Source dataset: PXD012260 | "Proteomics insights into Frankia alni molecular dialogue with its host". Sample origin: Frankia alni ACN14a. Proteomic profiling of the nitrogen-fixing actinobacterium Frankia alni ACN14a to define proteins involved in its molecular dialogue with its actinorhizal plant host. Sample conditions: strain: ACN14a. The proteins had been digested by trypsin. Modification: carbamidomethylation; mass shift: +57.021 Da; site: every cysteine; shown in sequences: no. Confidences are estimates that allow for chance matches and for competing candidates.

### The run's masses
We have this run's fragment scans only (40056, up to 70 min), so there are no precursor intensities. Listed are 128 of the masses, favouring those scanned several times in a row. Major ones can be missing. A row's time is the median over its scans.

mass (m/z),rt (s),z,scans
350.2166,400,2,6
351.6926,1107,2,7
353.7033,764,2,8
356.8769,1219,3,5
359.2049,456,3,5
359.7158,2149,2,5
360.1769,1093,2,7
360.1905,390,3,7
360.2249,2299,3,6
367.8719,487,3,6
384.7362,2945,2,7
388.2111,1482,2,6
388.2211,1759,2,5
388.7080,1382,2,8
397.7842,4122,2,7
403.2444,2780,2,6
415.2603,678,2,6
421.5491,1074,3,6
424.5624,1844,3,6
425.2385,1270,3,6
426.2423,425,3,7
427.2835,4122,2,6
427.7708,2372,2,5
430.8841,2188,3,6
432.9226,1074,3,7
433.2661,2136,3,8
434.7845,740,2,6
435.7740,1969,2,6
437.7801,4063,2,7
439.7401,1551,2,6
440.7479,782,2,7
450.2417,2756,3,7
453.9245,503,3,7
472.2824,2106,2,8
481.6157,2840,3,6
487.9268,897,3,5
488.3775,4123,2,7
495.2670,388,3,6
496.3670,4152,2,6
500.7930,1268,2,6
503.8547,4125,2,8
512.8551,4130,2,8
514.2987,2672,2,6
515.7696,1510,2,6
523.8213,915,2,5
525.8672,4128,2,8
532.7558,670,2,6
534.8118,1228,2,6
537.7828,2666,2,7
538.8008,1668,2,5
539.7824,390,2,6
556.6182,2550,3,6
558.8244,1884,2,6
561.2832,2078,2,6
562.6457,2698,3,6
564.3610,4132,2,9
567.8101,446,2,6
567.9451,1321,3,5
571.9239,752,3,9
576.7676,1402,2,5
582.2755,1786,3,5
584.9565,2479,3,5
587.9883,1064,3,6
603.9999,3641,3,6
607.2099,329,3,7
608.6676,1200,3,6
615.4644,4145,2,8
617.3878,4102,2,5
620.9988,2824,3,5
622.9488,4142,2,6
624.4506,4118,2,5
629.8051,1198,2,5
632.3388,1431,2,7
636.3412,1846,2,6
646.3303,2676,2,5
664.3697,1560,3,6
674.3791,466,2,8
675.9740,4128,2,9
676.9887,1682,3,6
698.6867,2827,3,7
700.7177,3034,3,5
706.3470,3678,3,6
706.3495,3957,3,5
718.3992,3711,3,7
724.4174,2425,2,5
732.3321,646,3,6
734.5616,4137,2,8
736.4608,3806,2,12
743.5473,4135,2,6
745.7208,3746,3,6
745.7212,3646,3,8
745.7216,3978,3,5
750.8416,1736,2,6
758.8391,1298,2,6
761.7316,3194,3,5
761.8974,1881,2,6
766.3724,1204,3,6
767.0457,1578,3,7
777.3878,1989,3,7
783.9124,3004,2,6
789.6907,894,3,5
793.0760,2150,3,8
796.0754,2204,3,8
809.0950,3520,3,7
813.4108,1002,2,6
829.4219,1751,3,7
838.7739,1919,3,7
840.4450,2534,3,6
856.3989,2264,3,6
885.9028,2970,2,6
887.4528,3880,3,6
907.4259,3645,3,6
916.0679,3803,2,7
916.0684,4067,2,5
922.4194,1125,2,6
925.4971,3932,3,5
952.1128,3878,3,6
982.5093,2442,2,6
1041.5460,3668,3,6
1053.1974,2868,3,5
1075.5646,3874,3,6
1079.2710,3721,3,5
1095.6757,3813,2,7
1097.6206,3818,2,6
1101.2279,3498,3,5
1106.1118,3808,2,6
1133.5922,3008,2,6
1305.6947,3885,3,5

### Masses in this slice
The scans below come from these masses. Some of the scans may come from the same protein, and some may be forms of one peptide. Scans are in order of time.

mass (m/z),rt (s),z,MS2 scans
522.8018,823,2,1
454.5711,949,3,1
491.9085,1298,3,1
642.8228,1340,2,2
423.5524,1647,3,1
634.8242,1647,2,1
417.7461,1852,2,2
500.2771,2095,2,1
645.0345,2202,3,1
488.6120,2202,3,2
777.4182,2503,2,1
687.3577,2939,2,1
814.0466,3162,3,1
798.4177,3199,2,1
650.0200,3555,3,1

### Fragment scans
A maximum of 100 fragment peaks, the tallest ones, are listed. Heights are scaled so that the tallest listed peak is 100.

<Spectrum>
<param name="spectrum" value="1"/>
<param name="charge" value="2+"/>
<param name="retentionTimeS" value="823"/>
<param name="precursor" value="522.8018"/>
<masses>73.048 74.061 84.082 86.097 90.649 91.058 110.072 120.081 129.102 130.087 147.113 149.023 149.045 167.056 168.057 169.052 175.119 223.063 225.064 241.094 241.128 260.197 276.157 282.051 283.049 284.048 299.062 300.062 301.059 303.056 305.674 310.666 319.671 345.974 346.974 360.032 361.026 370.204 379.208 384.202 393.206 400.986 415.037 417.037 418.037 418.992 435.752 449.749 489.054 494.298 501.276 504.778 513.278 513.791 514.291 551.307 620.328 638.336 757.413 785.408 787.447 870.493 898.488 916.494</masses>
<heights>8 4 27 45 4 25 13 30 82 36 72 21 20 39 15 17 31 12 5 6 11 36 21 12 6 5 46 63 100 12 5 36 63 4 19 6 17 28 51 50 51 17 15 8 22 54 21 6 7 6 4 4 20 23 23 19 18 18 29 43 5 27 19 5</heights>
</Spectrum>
Interpreted peaks:
y1 147.113
y2 260.197
y4 494.298
y7 787.447
b5 551.307
b5++ 276.157
b6 638.336
b6++ 319.671
b7 785.408
b7++ 393.206
b8 898.488
b8++ 449.749
y1-H2O 129.102
y1-NH3 130.087
b2-NH3 241.128
b6-H2O 620.328
b6-H2O++ 310.666
b7-H2O++ 384.202
a1 74.061
a7 757.413
a8 870.493
p-H2O++ 513.791
p-NH3++ 514.291
imm. K-NH3 84.082
imm. L/I 86.097
imm. H 110.072
imm. F 120.081
Proposed peptide: TRVGHSFIK [99%]
From: Phosphohexose mutases (manB, Q0RR89)

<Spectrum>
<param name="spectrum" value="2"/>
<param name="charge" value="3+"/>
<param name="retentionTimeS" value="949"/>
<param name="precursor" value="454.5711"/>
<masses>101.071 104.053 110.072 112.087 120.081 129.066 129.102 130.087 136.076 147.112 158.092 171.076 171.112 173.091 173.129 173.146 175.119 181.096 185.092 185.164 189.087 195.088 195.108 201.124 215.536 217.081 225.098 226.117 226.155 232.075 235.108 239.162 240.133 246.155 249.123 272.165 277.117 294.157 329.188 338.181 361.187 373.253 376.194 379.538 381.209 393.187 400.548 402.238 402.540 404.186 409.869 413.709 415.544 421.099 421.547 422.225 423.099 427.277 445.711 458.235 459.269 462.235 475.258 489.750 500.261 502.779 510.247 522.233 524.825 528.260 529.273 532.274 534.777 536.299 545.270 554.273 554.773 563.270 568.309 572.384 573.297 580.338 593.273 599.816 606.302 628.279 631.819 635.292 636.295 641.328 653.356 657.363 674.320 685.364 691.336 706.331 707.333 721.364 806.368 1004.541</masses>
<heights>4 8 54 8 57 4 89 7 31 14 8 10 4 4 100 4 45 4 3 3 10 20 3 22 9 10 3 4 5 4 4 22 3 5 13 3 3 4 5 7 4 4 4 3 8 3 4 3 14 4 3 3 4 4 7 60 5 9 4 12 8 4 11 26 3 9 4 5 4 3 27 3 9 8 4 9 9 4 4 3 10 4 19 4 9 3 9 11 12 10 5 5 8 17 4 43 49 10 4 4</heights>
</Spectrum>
Interpreted peaks:
y1 175.119
y2 246.155
y3 393.187
y4 522.233
y5 593.273
y6 721.364
y6++ 361.187
y9++ 534.777
y10+++ 402.540
y11++ 631.819
y11+++ 421.547
b3 294.157
b5 528.260
b6 641.328
y1-NH3 158.092
y4-CH4SO 458.235
y5-CH4SO 529.273
y6-CH4SO 657.363
y6-CH4SO++ 329.188
y9-CH4SO++ 502.779
y11-CH4SO++ 599.816
b5-H2O 510.247
a2 129.102
a5 500.261
imm. M 104.053
imm. H 110.072
imm. R-NH3 112.087
imm. F 120.081
Proposed peptide: VGHSFIKAEM[+15.9949]AR [99%]
From: Phosphohexose mutases (manB, Q0RR89)
Probable co-eluting peptide: SIACVNSR/2 at m/z 453.73, with b2 201.124, y3 376.194, y4 475.258, y5 635.292, y6 706.331

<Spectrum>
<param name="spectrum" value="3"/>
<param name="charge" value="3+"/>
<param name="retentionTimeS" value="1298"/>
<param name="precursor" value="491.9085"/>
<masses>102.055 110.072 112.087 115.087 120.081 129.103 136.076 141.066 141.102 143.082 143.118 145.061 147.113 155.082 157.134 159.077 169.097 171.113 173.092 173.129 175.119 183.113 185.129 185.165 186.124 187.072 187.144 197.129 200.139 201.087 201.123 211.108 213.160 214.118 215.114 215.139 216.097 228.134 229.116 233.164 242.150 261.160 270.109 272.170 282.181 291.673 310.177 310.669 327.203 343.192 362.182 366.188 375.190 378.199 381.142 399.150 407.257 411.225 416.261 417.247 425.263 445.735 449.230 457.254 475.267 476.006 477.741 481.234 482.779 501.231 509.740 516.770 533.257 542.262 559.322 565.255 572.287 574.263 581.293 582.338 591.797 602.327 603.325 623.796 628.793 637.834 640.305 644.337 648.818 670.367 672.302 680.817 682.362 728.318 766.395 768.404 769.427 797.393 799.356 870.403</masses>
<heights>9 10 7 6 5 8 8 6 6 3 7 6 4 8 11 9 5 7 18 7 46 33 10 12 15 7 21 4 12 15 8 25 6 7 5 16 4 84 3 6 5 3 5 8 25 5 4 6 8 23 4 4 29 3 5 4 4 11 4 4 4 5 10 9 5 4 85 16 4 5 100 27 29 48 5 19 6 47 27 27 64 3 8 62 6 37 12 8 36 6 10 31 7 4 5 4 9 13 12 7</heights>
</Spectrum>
Interpreted peaks:
y1 175.119
y5++ 310.669
y6++ 375.190
y8++ 481.234
y9++ 509.740
y10++ 574.263
y11++ 623.796
y12++ 680.817
b2 228.134
b3 327.203
y6-CH4SO++ 343.192
y6-H2O++ 366.188
y8-CH4SO++ 449.230
y9-CH4SO++ 477.741
y9-NH3++ 501.231
y10-CH4SO++ 542.262
y10-H2O++ 565.255
y11-CH4SO++ 591.797
y12-CH4SO++ 648.818
y12-NH3++ 672.302
b2-NH3 211.108
b3-NH3 310.177
a2 200.139
int GPD 270.109
int EGPD 399.150
imm. E 102.055
imm. R-NH3 112.087
Proposed peptide: LNVEGPDEAAM[+15.9949]RR [99%]
From: Phosphohexose mutases (manB, Q0RR89)

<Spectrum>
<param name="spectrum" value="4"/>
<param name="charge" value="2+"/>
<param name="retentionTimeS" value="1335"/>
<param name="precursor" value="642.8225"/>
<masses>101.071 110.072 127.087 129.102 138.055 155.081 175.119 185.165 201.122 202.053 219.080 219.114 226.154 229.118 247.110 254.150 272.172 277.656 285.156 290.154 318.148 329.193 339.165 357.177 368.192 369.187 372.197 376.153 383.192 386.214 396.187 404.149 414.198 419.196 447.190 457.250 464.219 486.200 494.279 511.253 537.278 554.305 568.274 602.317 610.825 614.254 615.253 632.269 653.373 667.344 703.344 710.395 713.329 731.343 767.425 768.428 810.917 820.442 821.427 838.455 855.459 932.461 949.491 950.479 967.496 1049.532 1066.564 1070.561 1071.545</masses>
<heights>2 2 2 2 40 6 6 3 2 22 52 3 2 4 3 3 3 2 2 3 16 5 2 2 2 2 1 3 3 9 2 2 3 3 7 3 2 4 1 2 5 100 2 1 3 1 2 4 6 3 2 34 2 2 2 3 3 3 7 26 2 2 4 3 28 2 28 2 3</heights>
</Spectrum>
Interpreted peaks:
y1 175.119
y3 329.193
y4 386.214
y5 457.250
y6 554.305
y6++ 277.656
y7 653.373
y8 710.395
y9 838.455
y10 967.496
y11 1066.564
b2 219.080
b3 318.148
b4 447.190
b6 632.269
b7 731.343
y4-NH3 369.187
y6-NH3 537.278
y9-NH3 821.427
y10-H2O 949.491
y11-NH3 1049.532
b2-CH4SO 155.081
b3-CH4SO 254.150
b4-CH4SO 383.192
b5-CH4SO 511.253
b6-CH4SO 568.274
b7-CH4SO 667.344
b7-H2O 713.329
a3 290.154
a4 419.196
a7 703.344
p-CH4SO++ 610.825
int VE-CO 201.122
int M[+15.9949]V-CO 219.114
int VE 229.118
int M[+15.9949]V 247.110
int QGV 285.156
int VEQ-H2O 339.165
int VEQ 357.177
int M[+15.9949]VE 376.153
int VEQG 414.198
imm. Q 101.071
Proposed peptide: AM[+15.9949]VEQGVPAGPGR [99%]
From: Phosphohexose mutases (manB, Q0RR89)

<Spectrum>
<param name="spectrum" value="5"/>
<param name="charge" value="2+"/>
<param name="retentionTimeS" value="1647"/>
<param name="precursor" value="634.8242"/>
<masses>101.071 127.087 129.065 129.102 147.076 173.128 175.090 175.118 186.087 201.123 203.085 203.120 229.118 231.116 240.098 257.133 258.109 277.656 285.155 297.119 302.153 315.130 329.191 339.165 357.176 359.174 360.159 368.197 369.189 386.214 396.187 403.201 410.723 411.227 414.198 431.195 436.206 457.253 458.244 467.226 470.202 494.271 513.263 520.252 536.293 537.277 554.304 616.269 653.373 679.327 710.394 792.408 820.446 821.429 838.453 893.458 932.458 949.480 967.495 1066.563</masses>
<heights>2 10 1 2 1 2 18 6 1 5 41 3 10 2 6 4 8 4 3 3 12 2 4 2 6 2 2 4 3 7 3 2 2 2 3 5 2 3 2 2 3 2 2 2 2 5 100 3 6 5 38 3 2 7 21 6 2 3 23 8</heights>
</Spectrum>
Compared with scan 4, the neutral mass is about 16.00 Da lighter. The peaks in common include that scan's y5, y6, y6++, y7, y8, y9, y10 and y11. Moved by the same mass: scan 4's b2 to 203.085, b3 to 302.153, b4 to 431.195.
Interpreted peaks:
y1 175.118
y3 329.191
y4 386.214
y5 457.253
y6 554.304
y6++ 277.656
y7 653.373
y8 710.394
y9 838.453
y10 967.495
y11 1066.563
b2 203.085
b3 302.153
b4 431.195
y4-NH3 369.189
y6-NH3 537.277
y9-NH3 821.429
y10-H2O 949.480
a2 175.090
a4 403.201
int AG 129.065
int QG 186.087
int VE-CO 201.123
int MV-CO 203.120
int VE 229.118
int MV 231.116
int EQ-H2O 240.098
int EQ 258.109
int QGV 285.155
int EQG-H2O 297.119
int EQG 315.130
int VEQ-H2O 339.165
int VEQ 357.176
int MVE 360.159
int VEQG 414.198
imm. Q 101.071
Proposed peptide: AMVEQGVPAGPGR [99%]
From: Phosphohexose mutases (manB, Q0RR89)
Probable co-eluting peptide: SSTVTLSGVSSDK/2 at m/z 634.32, with y4 436.206, y7 679.327, y8 792.408, y9 893.458

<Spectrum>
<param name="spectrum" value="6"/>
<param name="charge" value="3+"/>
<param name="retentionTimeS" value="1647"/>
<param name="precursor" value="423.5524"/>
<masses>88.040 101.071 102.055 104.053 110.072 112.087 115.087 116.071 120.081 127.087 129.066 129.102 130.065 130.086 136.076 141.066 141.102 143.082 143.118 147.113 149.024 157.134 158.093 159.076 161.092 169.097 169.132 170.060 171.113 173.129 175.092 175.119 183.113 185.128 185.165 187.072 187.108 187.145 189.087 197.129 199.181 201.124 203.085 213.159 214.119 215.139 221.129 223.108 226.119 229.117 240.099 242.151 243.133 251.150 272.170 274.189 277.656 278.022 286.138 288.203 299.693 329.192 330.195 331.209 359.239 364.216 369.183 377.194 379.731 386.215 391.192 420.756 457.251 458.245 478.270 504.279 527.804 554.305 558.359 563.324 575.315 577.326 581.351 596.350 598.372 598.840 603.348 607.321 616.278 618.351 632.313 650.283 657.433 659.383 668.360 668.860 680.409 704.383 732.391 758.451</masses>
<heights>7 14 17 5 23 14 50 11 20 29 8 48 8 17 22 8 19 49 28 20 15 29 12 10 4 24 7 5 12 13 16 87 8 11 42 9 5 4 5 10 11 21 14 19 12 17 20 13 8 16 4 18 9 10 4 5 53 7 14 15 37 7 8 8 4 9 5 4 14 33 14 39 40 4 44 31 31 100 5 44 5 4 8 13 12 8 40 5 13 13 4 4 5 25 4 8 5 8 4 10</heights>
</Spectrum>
Same neutral mass as scan 5, in a different charge state and at about the same time. Shared peaks include that scan's b2, y1, y3, y4, y5, y6 and y6++.
Interpreted peaks:
y1 175.119
y3 329.192
y4 386.215
y5 457.251
y6 554.305
y6++ 277.656
b2 203.085
b6 616.278
y1-NH3 158.093
a2 175.092
int PAG 226.119
imm. Q 101.071
imm. E 102.055
imm. M 104.053
imm. R-NH3 112.087
Proposed peptide: AMVEQGVPAGPGR [99%]
From: Phosphohexose mutases (manB, Q0RR89)

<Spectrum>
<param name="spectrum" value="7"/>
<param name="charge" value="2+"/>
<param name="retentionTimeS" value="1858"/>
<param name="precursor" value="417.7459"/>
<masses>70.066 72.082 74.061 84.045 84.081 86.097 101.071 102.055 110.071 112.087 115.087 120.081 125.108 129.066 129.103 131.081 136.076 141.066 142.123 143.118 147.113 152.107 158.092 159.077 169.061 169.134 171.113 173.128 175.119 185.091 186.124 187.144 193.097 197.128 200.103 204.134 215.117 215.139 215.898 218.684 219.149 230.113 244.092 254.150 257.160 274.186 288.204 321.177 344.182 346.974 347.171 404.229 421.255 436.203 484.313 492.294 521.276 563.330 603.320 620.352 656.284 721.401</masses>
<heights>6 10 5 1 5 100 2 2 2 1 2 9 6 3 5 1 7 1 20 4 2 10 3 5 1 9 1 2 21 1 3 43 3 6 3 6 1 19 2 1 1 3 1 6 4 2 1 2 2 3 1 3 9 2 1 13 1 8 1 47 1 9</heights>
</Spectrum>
Interpreted peaks:
y1 175.119
y2 274.186
y3 421.255
y4 492.294
y5 563.330
y6 620.352
y7 721.401
b2 215.139
y1-NH3 158.092
y2-NH3 257.160
y3-NH3 404.229
y6-NH3 603.320
b2-H2O 197.128
b3-H2O 254.150
a2 187.144
int GA-CO 101.071
int GA 129.066
int TG-CO 131.081
int TG-H2O 141.066
int TG 159.077
int GAA 200.103
int TGA 230.113
int GAAF 347.171
imm. V 72.082
imm. T 74.061
imm. L/I 86.097
imm. R-NH3 112.087
imm. F 120.081
Proposed peptide: LTGAAFVR [99%]
From: Phosphohexose mutases (manB, Q0RR89)

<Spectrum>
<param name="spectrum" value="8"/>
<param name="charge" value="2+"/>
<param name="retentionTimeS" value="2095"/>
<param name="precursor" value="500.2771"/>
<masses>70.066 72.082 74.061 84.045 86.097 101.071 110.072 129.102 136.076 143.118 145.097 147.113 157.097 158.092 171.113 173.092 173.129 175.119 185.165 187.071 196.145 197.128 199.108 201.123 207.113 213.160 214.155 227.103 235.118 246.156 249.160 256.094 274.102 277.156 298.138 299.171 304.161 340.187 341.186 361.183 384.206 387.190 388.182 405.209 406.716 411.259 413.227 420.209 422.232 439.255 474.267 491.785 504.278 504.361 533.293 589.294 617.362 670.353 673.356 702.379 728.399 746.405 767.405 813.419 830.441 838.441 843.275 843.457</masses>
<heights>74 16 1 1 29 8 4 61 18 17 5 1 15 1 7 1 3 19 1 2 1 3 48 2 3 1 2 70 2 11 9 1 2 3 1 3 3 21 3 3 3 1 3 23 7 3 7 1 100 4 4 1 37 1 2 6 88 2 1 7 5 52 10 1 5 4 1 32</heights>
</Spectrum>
Interpreted peaks:
y1 175.119
y2 304.161
y3 405.209
y4 504.278
y5 617.362
y6 746.405
y7 843.457
y7++ 422.232
b2 157.097
y1-NH3 158.092
y3-NH3 388.182
y6-H2O 728.399
y7-H2O++ 413.227
a2 129.102
int VT-CO 173.129
int LV-CO 185.165
int VP 197.128
int PE-CO 199.108
int VT 201.123
int LV 213.160
int PE 227.103
int PEL 340.187
int VPEL 439.255
imm. P 70.066
imm. V 72.082
imm. T 74.061
imm. E-H2O 84.045
imm. L/I 86.097
Proposed peptide: GVPELVTER [99%]
From: Phosphohexose mutases (manB, Q0RR89)
Probable co-eluting peptide: IYADSIAPHLSEGK/3 at m/z 500.93, with y1 147.113, b2 277.156, y4 420.209, y5 533.293, y6 670.353, y7 767.405, y8 838.441

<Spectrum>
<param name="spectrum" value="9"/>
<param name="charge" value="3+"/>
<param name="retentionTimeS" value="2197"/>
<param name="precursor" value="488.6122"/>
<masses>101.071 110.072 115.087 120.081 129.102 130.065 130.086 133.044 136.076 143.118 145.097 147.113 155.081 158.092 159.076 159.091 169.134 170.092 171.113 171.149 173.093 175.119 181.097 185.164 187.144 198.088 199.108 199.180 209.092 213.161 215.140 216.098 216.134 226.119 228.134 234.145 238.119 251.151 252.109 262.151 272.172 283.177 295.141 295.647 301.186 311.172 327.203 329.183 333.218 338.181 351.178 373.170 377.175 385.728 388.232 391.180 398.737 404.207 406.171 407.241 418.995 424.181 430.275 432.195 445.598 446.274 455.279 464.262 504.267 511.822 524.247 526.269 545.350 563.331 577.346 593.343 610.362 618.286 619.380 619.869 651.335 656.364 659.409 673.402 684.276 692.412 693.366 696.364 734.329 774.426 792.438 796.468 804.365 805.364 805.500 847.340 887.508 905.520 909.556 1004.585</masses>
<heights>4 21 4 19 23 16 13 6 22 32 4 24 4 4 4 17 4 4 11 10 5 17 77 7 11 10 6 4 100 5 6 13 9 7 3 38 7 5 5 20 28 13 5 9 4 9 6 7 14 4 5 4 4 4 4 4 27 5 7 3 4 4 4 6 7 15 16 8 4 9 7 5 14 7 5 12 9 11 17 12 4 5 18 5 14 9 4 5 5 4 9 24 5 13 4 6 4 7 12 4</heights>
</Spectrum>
Interpreted peaks:
y1 147.113
y2 234.145
y6 659.409
y7 796.468
y7++ 398.737
y8 909.556
y8++ 455.279
y9++ 511.822
y13+++ 445.598
y1-H2O 129.102
y1-NH3 130.086
y2-H2O 216.134
y4-NH3++ 215.140
y8-H2O++ 446.274
y12-H2O++ 610.362
b2-H2O 209.092
b5-H2O 424.181
a2 199.108
int GGT-H2O 198.088
int GGT 216.098
int NVI 327.203
int GGTI 329.183
int HNV 351.178
int IHNV 464.262
imm. H 110.072
Proposed peptide: EPGGTIIHNVIVSK [99%]
From: Phosphohexose mutases (manB, Q0RR89)

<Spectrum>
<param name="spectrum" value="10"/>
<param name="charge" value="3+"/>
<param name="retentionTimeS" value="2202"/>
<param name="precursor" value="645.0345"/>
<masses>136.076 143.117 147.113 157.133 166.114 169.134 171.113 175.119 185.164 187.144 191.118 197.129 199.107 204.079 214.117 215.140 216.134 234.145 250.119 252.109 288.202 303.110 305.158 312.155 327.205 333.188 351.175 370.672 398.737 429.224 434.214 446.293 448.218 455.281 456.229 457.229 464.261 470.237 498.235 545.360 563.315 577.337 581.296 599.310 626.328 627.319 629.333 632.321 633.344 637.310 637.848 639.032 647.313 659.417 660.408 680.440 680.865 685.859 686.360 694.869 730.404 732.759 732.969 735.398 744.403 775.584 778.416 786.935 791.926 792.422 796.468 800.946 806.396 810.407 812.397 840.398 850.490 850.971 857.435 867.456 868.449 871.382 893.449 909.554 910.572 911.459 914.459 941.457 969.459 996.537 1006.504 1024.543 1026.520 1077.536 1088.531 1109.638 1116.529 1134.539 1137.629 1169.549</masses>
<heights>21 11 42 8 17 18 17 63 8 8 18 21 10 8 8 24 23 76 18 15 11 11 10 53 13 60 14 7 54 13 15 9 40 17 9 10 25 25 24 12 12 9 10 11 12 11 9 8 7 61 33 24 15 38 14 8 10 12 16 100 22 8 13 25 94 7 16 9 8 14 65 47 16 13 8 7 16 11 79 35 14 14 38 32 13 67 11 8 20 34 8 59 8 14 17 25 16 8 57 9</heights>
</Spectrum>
Relative to scan 9, the neutral mass is about 469.27 Da heavier. Recurring here: that scan's y1, y2, y7, y7++, y8 and y8++.
Interpreted peaks:
y1 147.113
y2 234.145
y4 446.293
y7 796.468
y7++ 398.737
y8 909.554
y8++ 455.281
b5 599.310
b8 810.407
b9 911.459
b9++ 456.229
b10 1024.543
b11 1137.629
b12++ 637.848
b13++ 694.869
b14++ 744.403
b15++ 800.946
y2-H2O 216.134
b9-H2O 893.449
b12-NH3++ 629.333
b13-H2O++ 685.859
b13-NH3++ 686.360
b14-H2O++ 735.398
a2 215.140
a11 1109.638
p-H2O+++ 639.032
int NV 214.117
int HN 252.109
int NVI 327.205
int HNV 351.175
int IHNV 464.261
Proposed peptide: ELAREPGGTIIHNVIVSK [99%]
From: Phosphohexose mutases (manB, Q0RR89)
Probable co-eluting peptide: NYRPQFYFR/2 at m/z 645.82, with y1 175.119, b3 434.214, y4 632.321, b6 806.396, y6 857.435, b7 969.459, b8 1116.529

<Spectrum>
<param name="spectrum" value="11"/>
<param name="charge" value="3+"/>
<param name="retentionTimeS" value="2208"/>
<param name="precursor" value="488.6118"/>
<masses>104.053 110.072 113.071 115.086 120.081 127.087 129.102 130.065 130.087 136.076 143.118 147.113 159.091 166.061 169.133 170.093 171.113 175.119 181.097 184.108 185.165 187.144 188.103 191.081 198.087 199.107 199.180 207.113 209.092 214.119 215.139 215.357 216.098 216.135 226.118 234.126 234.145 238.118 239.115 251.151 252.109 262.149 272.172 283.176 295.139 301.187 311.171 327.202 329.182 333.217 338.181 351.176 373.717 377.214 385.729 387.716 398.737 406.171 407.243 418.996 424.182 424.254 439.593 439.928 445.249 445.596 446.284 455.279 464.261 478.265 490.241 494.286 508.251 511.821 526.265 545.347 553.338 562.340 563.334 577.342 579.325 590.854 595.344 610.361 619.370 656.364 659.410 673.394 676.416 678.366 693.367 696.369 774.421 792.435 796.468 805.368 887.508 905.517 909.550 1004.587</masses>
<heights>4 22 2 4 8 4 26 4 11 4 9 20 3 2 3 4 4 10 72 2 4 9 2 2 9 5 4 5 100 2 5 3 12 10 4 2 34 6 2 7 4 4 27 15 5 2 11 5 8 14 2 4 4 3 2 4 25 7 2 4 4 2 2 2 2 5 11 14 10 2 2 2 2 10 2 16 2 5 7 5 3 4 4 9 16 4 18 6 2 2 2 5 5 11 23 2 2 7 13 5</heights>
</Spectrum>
The same precursor as scan 9 and at about the same time. Shared peaks include that scan's y2, y6, y7, y7++, y8, y8++, y9++ and y13+++.
Interpreted peaks:
y1 147.113
y2 234.145
y3 333.217
y6 659.410
y7 796.468
y7++ 398.737
y8 909.550
y8++ 455.279
y9++ 511.821
y10++ 562.340
y11++ 590.854
y12++ 619.370
y13+++ 445.596
y1-H2O 129.102
y1-NH3 130.087
y2-H2O 216.135
y4-NH3++ 215.139
y10-H2O++ 553.338
y12-H2O++ 610.361
b2-H2O 209.092
b5-H2O 424.182
a2 199.107
int GGT-H2O 198.087
int NV 214.119
int GGT 216.098
int IH 251.151
int HN 252.109
int NVI 327.202
int GGTI 329.182
int HNV 351.176
int IHNV 464.261
imm. H 110.072
Proposed peptide: EPGGTIIHNVIVSK [99%]
From: Phosphohexose mutases (manB, Q0RR89)

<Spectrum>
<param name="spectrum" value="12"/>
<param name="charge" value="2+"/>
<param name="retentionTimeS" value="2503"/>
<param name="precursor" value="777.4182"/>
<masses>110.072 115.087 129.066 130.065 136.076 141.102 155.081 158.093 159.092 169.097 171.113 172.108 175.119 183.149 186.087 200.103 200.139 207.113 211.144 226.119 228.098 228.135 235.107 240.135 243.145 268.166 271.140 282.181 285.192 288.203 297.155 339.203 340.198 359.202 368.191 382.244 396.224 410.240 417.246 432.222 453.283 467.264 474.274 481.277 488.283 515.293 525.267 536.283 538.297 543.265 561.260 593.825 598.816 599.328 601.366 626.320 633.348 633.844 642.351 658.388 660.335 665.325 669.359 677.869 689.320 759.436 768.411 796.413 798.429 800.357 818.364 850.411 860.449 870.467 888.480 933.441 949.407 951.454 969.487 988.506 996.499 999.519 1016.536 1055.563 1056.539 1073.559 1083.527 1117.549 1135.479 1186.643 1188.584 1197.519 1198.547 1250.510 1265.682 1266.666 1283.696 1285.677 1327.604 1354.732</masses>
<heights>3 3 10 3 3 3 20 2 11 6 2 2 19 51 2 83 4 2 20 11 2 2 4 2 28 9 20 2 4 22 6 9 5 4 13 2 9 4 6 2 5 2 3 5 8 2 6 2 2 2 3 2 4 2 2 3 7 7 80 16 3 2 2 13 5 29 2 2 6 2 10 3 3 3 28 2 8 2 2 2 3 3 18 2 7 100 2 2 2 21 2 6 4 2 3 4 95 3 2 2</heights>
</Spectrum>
Interpreted peaks:
y1 175.119
y2 288.203
y3 417.246
y4 488.283
y5 601.366
y6 658.388
y7 759.436
y8 888.480
y9 1016.536
y10 1073.559
y11 1186.643
y11++ 593.825
y12 1283.696
y12++ 642.351
y13 1354.732
y13++ 677.869
b2 129.066
b3 200.103
b4 271.140
b5 368.191
b6 481.277
b7 538.297
y1-NH3 158.093
y8-H2O 870.467
y9-NH3 999.519
y10-NH3 1056.539
y12-H2O 1265.682
y12-NH3 1266.666
y12-H2O++ 633.348
y12-NH3++ 633.844
y13-NH3++ 669.359
a3 172.108
a4 243.145
a5 340.198
a6 453.283
p-H2O++ 768.411
int AP-CO 141.102
int AP 169.097
int PI-CO 183.149
int GQ 186.087
int PI 211.144
int AAP 240.135
int PIG 268.166
int API 282.181
int GAAP 297.155
int APIG 339.203
int PIGQ 396.224
int PIGQE 525.267
Proposed peptide: AGAAPIGQETGLAEIR [99%]
From: Phosphohexose mutases (manB, Q0RR89)
Probable co-eluting peptide: IGEVHEGGATMDWMEQEQER/3 at m/z 778.00, with b2 171.113, y3 432.222, b5 536.283, y4 561.260, b6 665.325, y5 689.320, y6 818.364, b9 850.411, y7 949.407, b10 951.454, y8 1135.479, b12 1197.519, y9 1250.510

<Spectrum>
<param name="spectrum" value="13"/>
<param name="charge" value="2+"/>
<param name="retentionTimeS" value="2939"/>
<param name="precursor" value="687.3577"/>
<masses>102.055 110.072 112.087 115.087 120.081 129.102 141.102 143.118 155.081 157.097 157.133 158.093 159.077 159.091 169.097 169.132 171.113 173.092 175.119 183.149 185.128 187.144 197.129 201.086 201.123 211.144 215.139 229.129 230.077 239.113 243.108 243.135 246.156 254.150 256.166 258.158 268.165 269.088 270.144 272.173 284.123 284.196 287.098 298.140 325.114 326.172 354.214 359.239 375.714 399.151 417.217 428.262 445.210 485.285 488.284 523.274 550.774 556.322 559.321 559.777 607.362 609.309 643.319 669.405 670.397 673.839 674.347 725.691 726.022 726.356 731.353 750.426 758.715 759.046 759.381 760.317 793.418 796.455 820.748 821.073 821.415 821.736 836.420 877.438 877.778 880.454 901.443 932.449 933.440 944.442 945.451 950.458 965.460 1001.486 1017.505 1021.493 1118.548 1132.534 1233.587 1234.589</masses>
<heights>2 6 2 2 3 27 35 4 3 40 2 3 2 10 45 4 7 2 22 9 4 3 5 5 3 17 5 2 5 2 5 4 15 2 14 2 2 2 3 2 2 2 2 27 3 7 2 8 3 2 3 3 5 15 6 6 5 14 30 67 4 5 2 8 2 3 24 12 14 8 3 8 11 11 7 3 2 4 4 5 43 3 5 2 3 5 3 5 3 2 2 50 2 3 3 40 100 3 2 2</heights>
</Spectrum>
Interpreted peaks:
y1 175.119
y2 246.156
y3 359.239
y4 488.284
y5 559.321
y6 674.347
y7 821.415
y8 950.458
y9 1021.493
y10 1118.548
y10++ 559.777
y11++ 609.309
b2 157.097
b3 256.166
y1-NH3 158.093
y2-NH3 229.129
y8-H2O 932.449
y8-NH3 933.440
y10-H2O++ 550.774
a2 129.102
int PA-CO 141.102
int IA-CO 157.133
int PA 169.097
int VP-CO 169.132
int AE-CO 173.092
int IA 185.128
int VP 197.129
int AE 201.086
int EI-CO 215.139
int EI 243.135
int VPA 268.165
int PAE 298.140
int PAEF 445.210
imm. E 102.055
imm. R-NH3 112.087
imm. F 120.081
Proposed peptide: GVVPAEFDAEIAR [99%]
From: Phosphohexose mutases (manB, Q0RR89)

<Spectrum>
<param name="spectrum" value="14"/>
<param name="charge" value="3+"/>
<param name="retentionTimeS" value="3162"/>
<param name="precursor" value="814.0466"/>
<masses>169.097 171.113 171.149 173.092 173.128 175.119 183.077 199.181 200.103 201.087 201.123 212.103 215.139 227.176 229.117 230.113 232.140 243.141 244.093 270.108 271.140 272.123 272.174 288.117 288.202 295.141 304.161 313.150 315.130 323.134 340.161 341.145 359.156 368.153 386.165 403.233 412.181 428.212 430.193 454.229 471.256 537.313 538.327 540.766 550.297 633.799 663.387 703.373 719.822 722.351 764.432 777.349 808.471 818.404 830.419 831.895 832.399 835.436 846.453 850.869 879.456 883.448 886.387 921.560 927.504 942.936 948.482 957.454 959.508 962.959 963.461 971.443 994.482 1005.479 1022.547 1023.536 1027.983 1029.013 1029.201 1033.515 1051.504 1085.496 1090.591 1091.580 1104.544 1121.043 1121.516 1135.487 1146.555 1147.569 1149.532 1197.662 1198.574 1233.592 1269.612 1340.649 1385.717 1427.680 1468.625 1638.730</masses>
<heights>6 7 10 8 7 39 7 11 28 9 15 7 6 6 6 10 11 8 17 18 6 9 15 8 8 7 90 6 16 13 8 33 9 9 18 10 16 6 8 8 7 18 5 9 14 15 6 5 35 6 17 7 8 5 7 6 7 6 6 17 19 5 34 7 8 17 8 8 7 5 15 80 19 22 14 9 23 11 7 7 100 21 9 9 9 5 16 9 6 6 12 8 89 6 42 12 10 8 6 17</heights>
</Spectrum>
Interpreted peaks:
y1 175.119
y2 304.161
y8++ 540.766
y10++ 633.799
y12++ 719.822
y14++ 850.869
y15++ 886.387
y16++ 942.936
y17++ 971.443
y18++ 1027.983
y19++ 1085.496
y21++ 1149.532
b3 200.103
b4 271.140
b5 386.165
b5-H2O 368.153
int GAD 244.093
int AGAD 315.130
Proposed peptide: AAGADIGLAFDGDADRCFVVDER [99%]
From: Phosphohexose mutases (manB, Q0RR89)

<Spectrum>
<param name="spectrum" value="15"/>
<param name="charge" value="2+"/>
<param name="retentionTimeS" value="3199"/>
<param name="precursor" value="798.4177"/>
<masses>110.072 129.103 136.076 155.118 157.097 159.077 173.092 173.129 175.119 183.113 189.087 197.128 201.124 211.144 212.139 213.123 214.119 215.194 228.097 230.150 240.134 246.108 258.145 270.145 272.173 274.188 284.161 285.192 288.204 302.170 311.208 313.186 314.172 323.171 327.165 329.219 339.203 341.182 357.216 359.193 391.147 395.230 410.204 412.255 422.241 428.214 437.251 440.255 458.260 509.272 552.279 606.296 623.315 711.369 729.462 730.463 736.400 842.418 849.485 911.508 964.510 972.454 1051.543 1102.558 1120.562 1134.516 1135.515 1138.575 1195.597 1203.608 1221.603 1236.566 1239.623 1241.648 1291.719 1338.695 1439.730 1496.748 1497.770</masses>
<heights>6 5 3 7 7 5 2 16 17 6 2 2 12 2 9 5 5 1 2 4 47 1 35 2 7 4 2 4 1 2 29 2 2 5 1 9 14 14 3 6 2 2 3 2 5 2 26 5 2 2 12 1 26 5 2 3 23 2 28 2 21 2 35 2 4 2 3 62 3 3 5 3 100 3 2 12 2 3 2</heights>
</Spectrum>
Interpreted peaks:
y1 175.119
y2 274.188
y3 437.251
y4 552.279
y5 623.315
y6 736.400
y7 849.485
y8 964.510
y9 1051.543
y10 1138.575
y11 1239.623
y12 1338.695
y13 1439.730
y14 1496.748
b2 157.097
b3 258.145
b4 357.216
b5 458.260
y10-H2O 1120.562
y11-H2O 1221.603
y13-H2O++ 711.369
b3-H2O 240.134
b4-H2O 339.203
b5-H2O 440.255
a2 129.103
a3 230.150
a4 329.219
int GT 159.077
int TV-CO 173.129
int TV-H2O 183.113
int TS 189.087
int TV 201.124
int TVT-H2O 284.161
int TVT 302.170
int GTVT 359.193
int TSSD 391.147
imm. Y 136.076
Proposed peptide: VGTVTSSDLLADYVR [99%]
From: Phosphohexose mutases (manB, Q0RR89)

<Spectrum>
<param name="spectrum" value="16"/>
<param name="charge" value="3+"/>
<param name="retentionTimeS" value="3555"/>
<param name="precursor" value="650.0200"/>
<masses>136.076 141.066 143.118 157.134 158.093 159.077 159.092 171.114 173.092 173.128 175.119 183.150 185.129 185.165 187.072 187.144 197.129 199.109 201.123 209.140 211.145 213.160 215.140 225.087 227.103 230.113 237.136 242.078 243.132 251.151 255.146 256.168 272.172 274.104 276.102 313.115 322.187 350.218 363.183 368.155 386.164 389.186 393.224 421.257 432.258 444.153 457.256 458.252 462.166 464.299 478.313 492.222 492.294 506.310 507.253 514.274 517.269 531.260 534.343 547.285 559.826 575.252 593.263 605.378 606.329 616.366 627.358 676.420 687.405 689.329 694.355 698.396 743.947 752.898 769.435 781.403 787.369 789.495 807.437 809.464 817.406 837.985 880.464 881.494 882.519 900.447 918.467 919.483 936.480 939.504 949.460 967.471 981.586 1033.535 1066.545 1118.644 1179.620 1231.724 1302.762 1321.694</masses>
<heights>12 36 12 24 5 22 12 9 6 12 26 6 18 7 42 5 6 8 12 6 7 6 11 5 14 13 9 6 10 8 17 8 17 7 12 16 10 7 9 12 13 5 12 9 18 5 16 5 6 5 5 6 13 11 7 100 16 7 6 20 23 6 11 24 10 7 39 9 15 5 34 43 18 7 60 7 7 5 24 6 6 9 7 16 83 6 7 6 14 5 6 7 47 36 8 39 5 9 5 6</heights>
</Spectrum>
Interpreted peaks:
y1 175.119
y2 272.172
y4 457.256
y5 514.274
y6 627.358
y7 698.396
y8 769.435
y9 882.519
y10 981.586
y11 1118.644
y11++ 559.826
y12 1231.724
y12++ 616.366
y13 1302.762
y14++ 687.405
y15++ 743.947
y16++ 809.464
y17++ 837.985
y18++ 881.494
b2 187.072
b3 274.104
b5 462.166
b6 575.252
b10 967.471
b11 1066.545
b12 1179.620
b14 1321.694
y1-NH3 158.093
y2-NH3 255.146
b4-H2O 313.115
b5-H2O 444.153
b10-H2O 949.460
a2 159.077
int LG-CO 143.118
int LA-CO 157.134
int LG 171.114
int LA 185.129
int VL-CO 185.165
int HV-CO 209.140
int VL 213.160
int HV 237.136
int LH 251.151
int LAA 256.168
int SGM 276.102
int ALH 322.187
int LHV 350.218
int SGML 389.186
int AALH 393.224
int ALHV 421.257
Proposed peptide: ADSGMLAALHVLAALGGQPR [99%]
From: Phosphohexose mutases (manB, Q0RR89)

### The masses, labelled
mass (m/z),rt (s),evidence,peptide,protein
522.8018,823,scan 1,TRVGHSFIK,manB
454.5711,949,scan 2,VGHSFIKAEM[+15.9949]AR,manB
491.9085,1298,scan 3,LNVEGPDEAAM[+15.9949]RR,manB
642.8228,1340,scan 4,AM[+15.9949]VEQGVPAGPGR,manB
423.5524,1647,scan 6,AMVEQGVPAGPGR,manB
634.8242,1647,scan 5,AMVEQGVPAGPGR,manB
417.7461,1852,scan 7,LTGAAFVR,manB
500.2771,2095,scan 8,GVPELVTER,manB
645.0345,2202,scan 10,ELAREPGGTIIHNVIVSK,manB
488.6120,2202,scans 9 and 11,EPGGTIIHNVIVSK,manB
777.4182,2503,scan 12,AGAAPIGQETGLAEIR,manB
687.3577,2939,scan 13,GVVPAEFDAEIAR,manB
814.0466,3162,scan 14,AAGADIGLAFDGDADRCFVVDER,manB
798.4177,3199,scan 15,VGTVTSSDLLADYVR,manB
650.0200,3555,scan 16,ADSGMLAALHVLAALGGQPR,manB

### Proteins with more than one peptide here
- Scans 1, 2, 3, 4, 5, 6, 7, 8, 9, 10, 11, 12, 13, 14, 15 and 16: 13 peptides of Phosphohexose mutases (manB, Q0RR89). These scans cover residues 15-35, 112-155, 228-250, 267-293, 300-313, 334-353 and 425-437 of its 452 residues.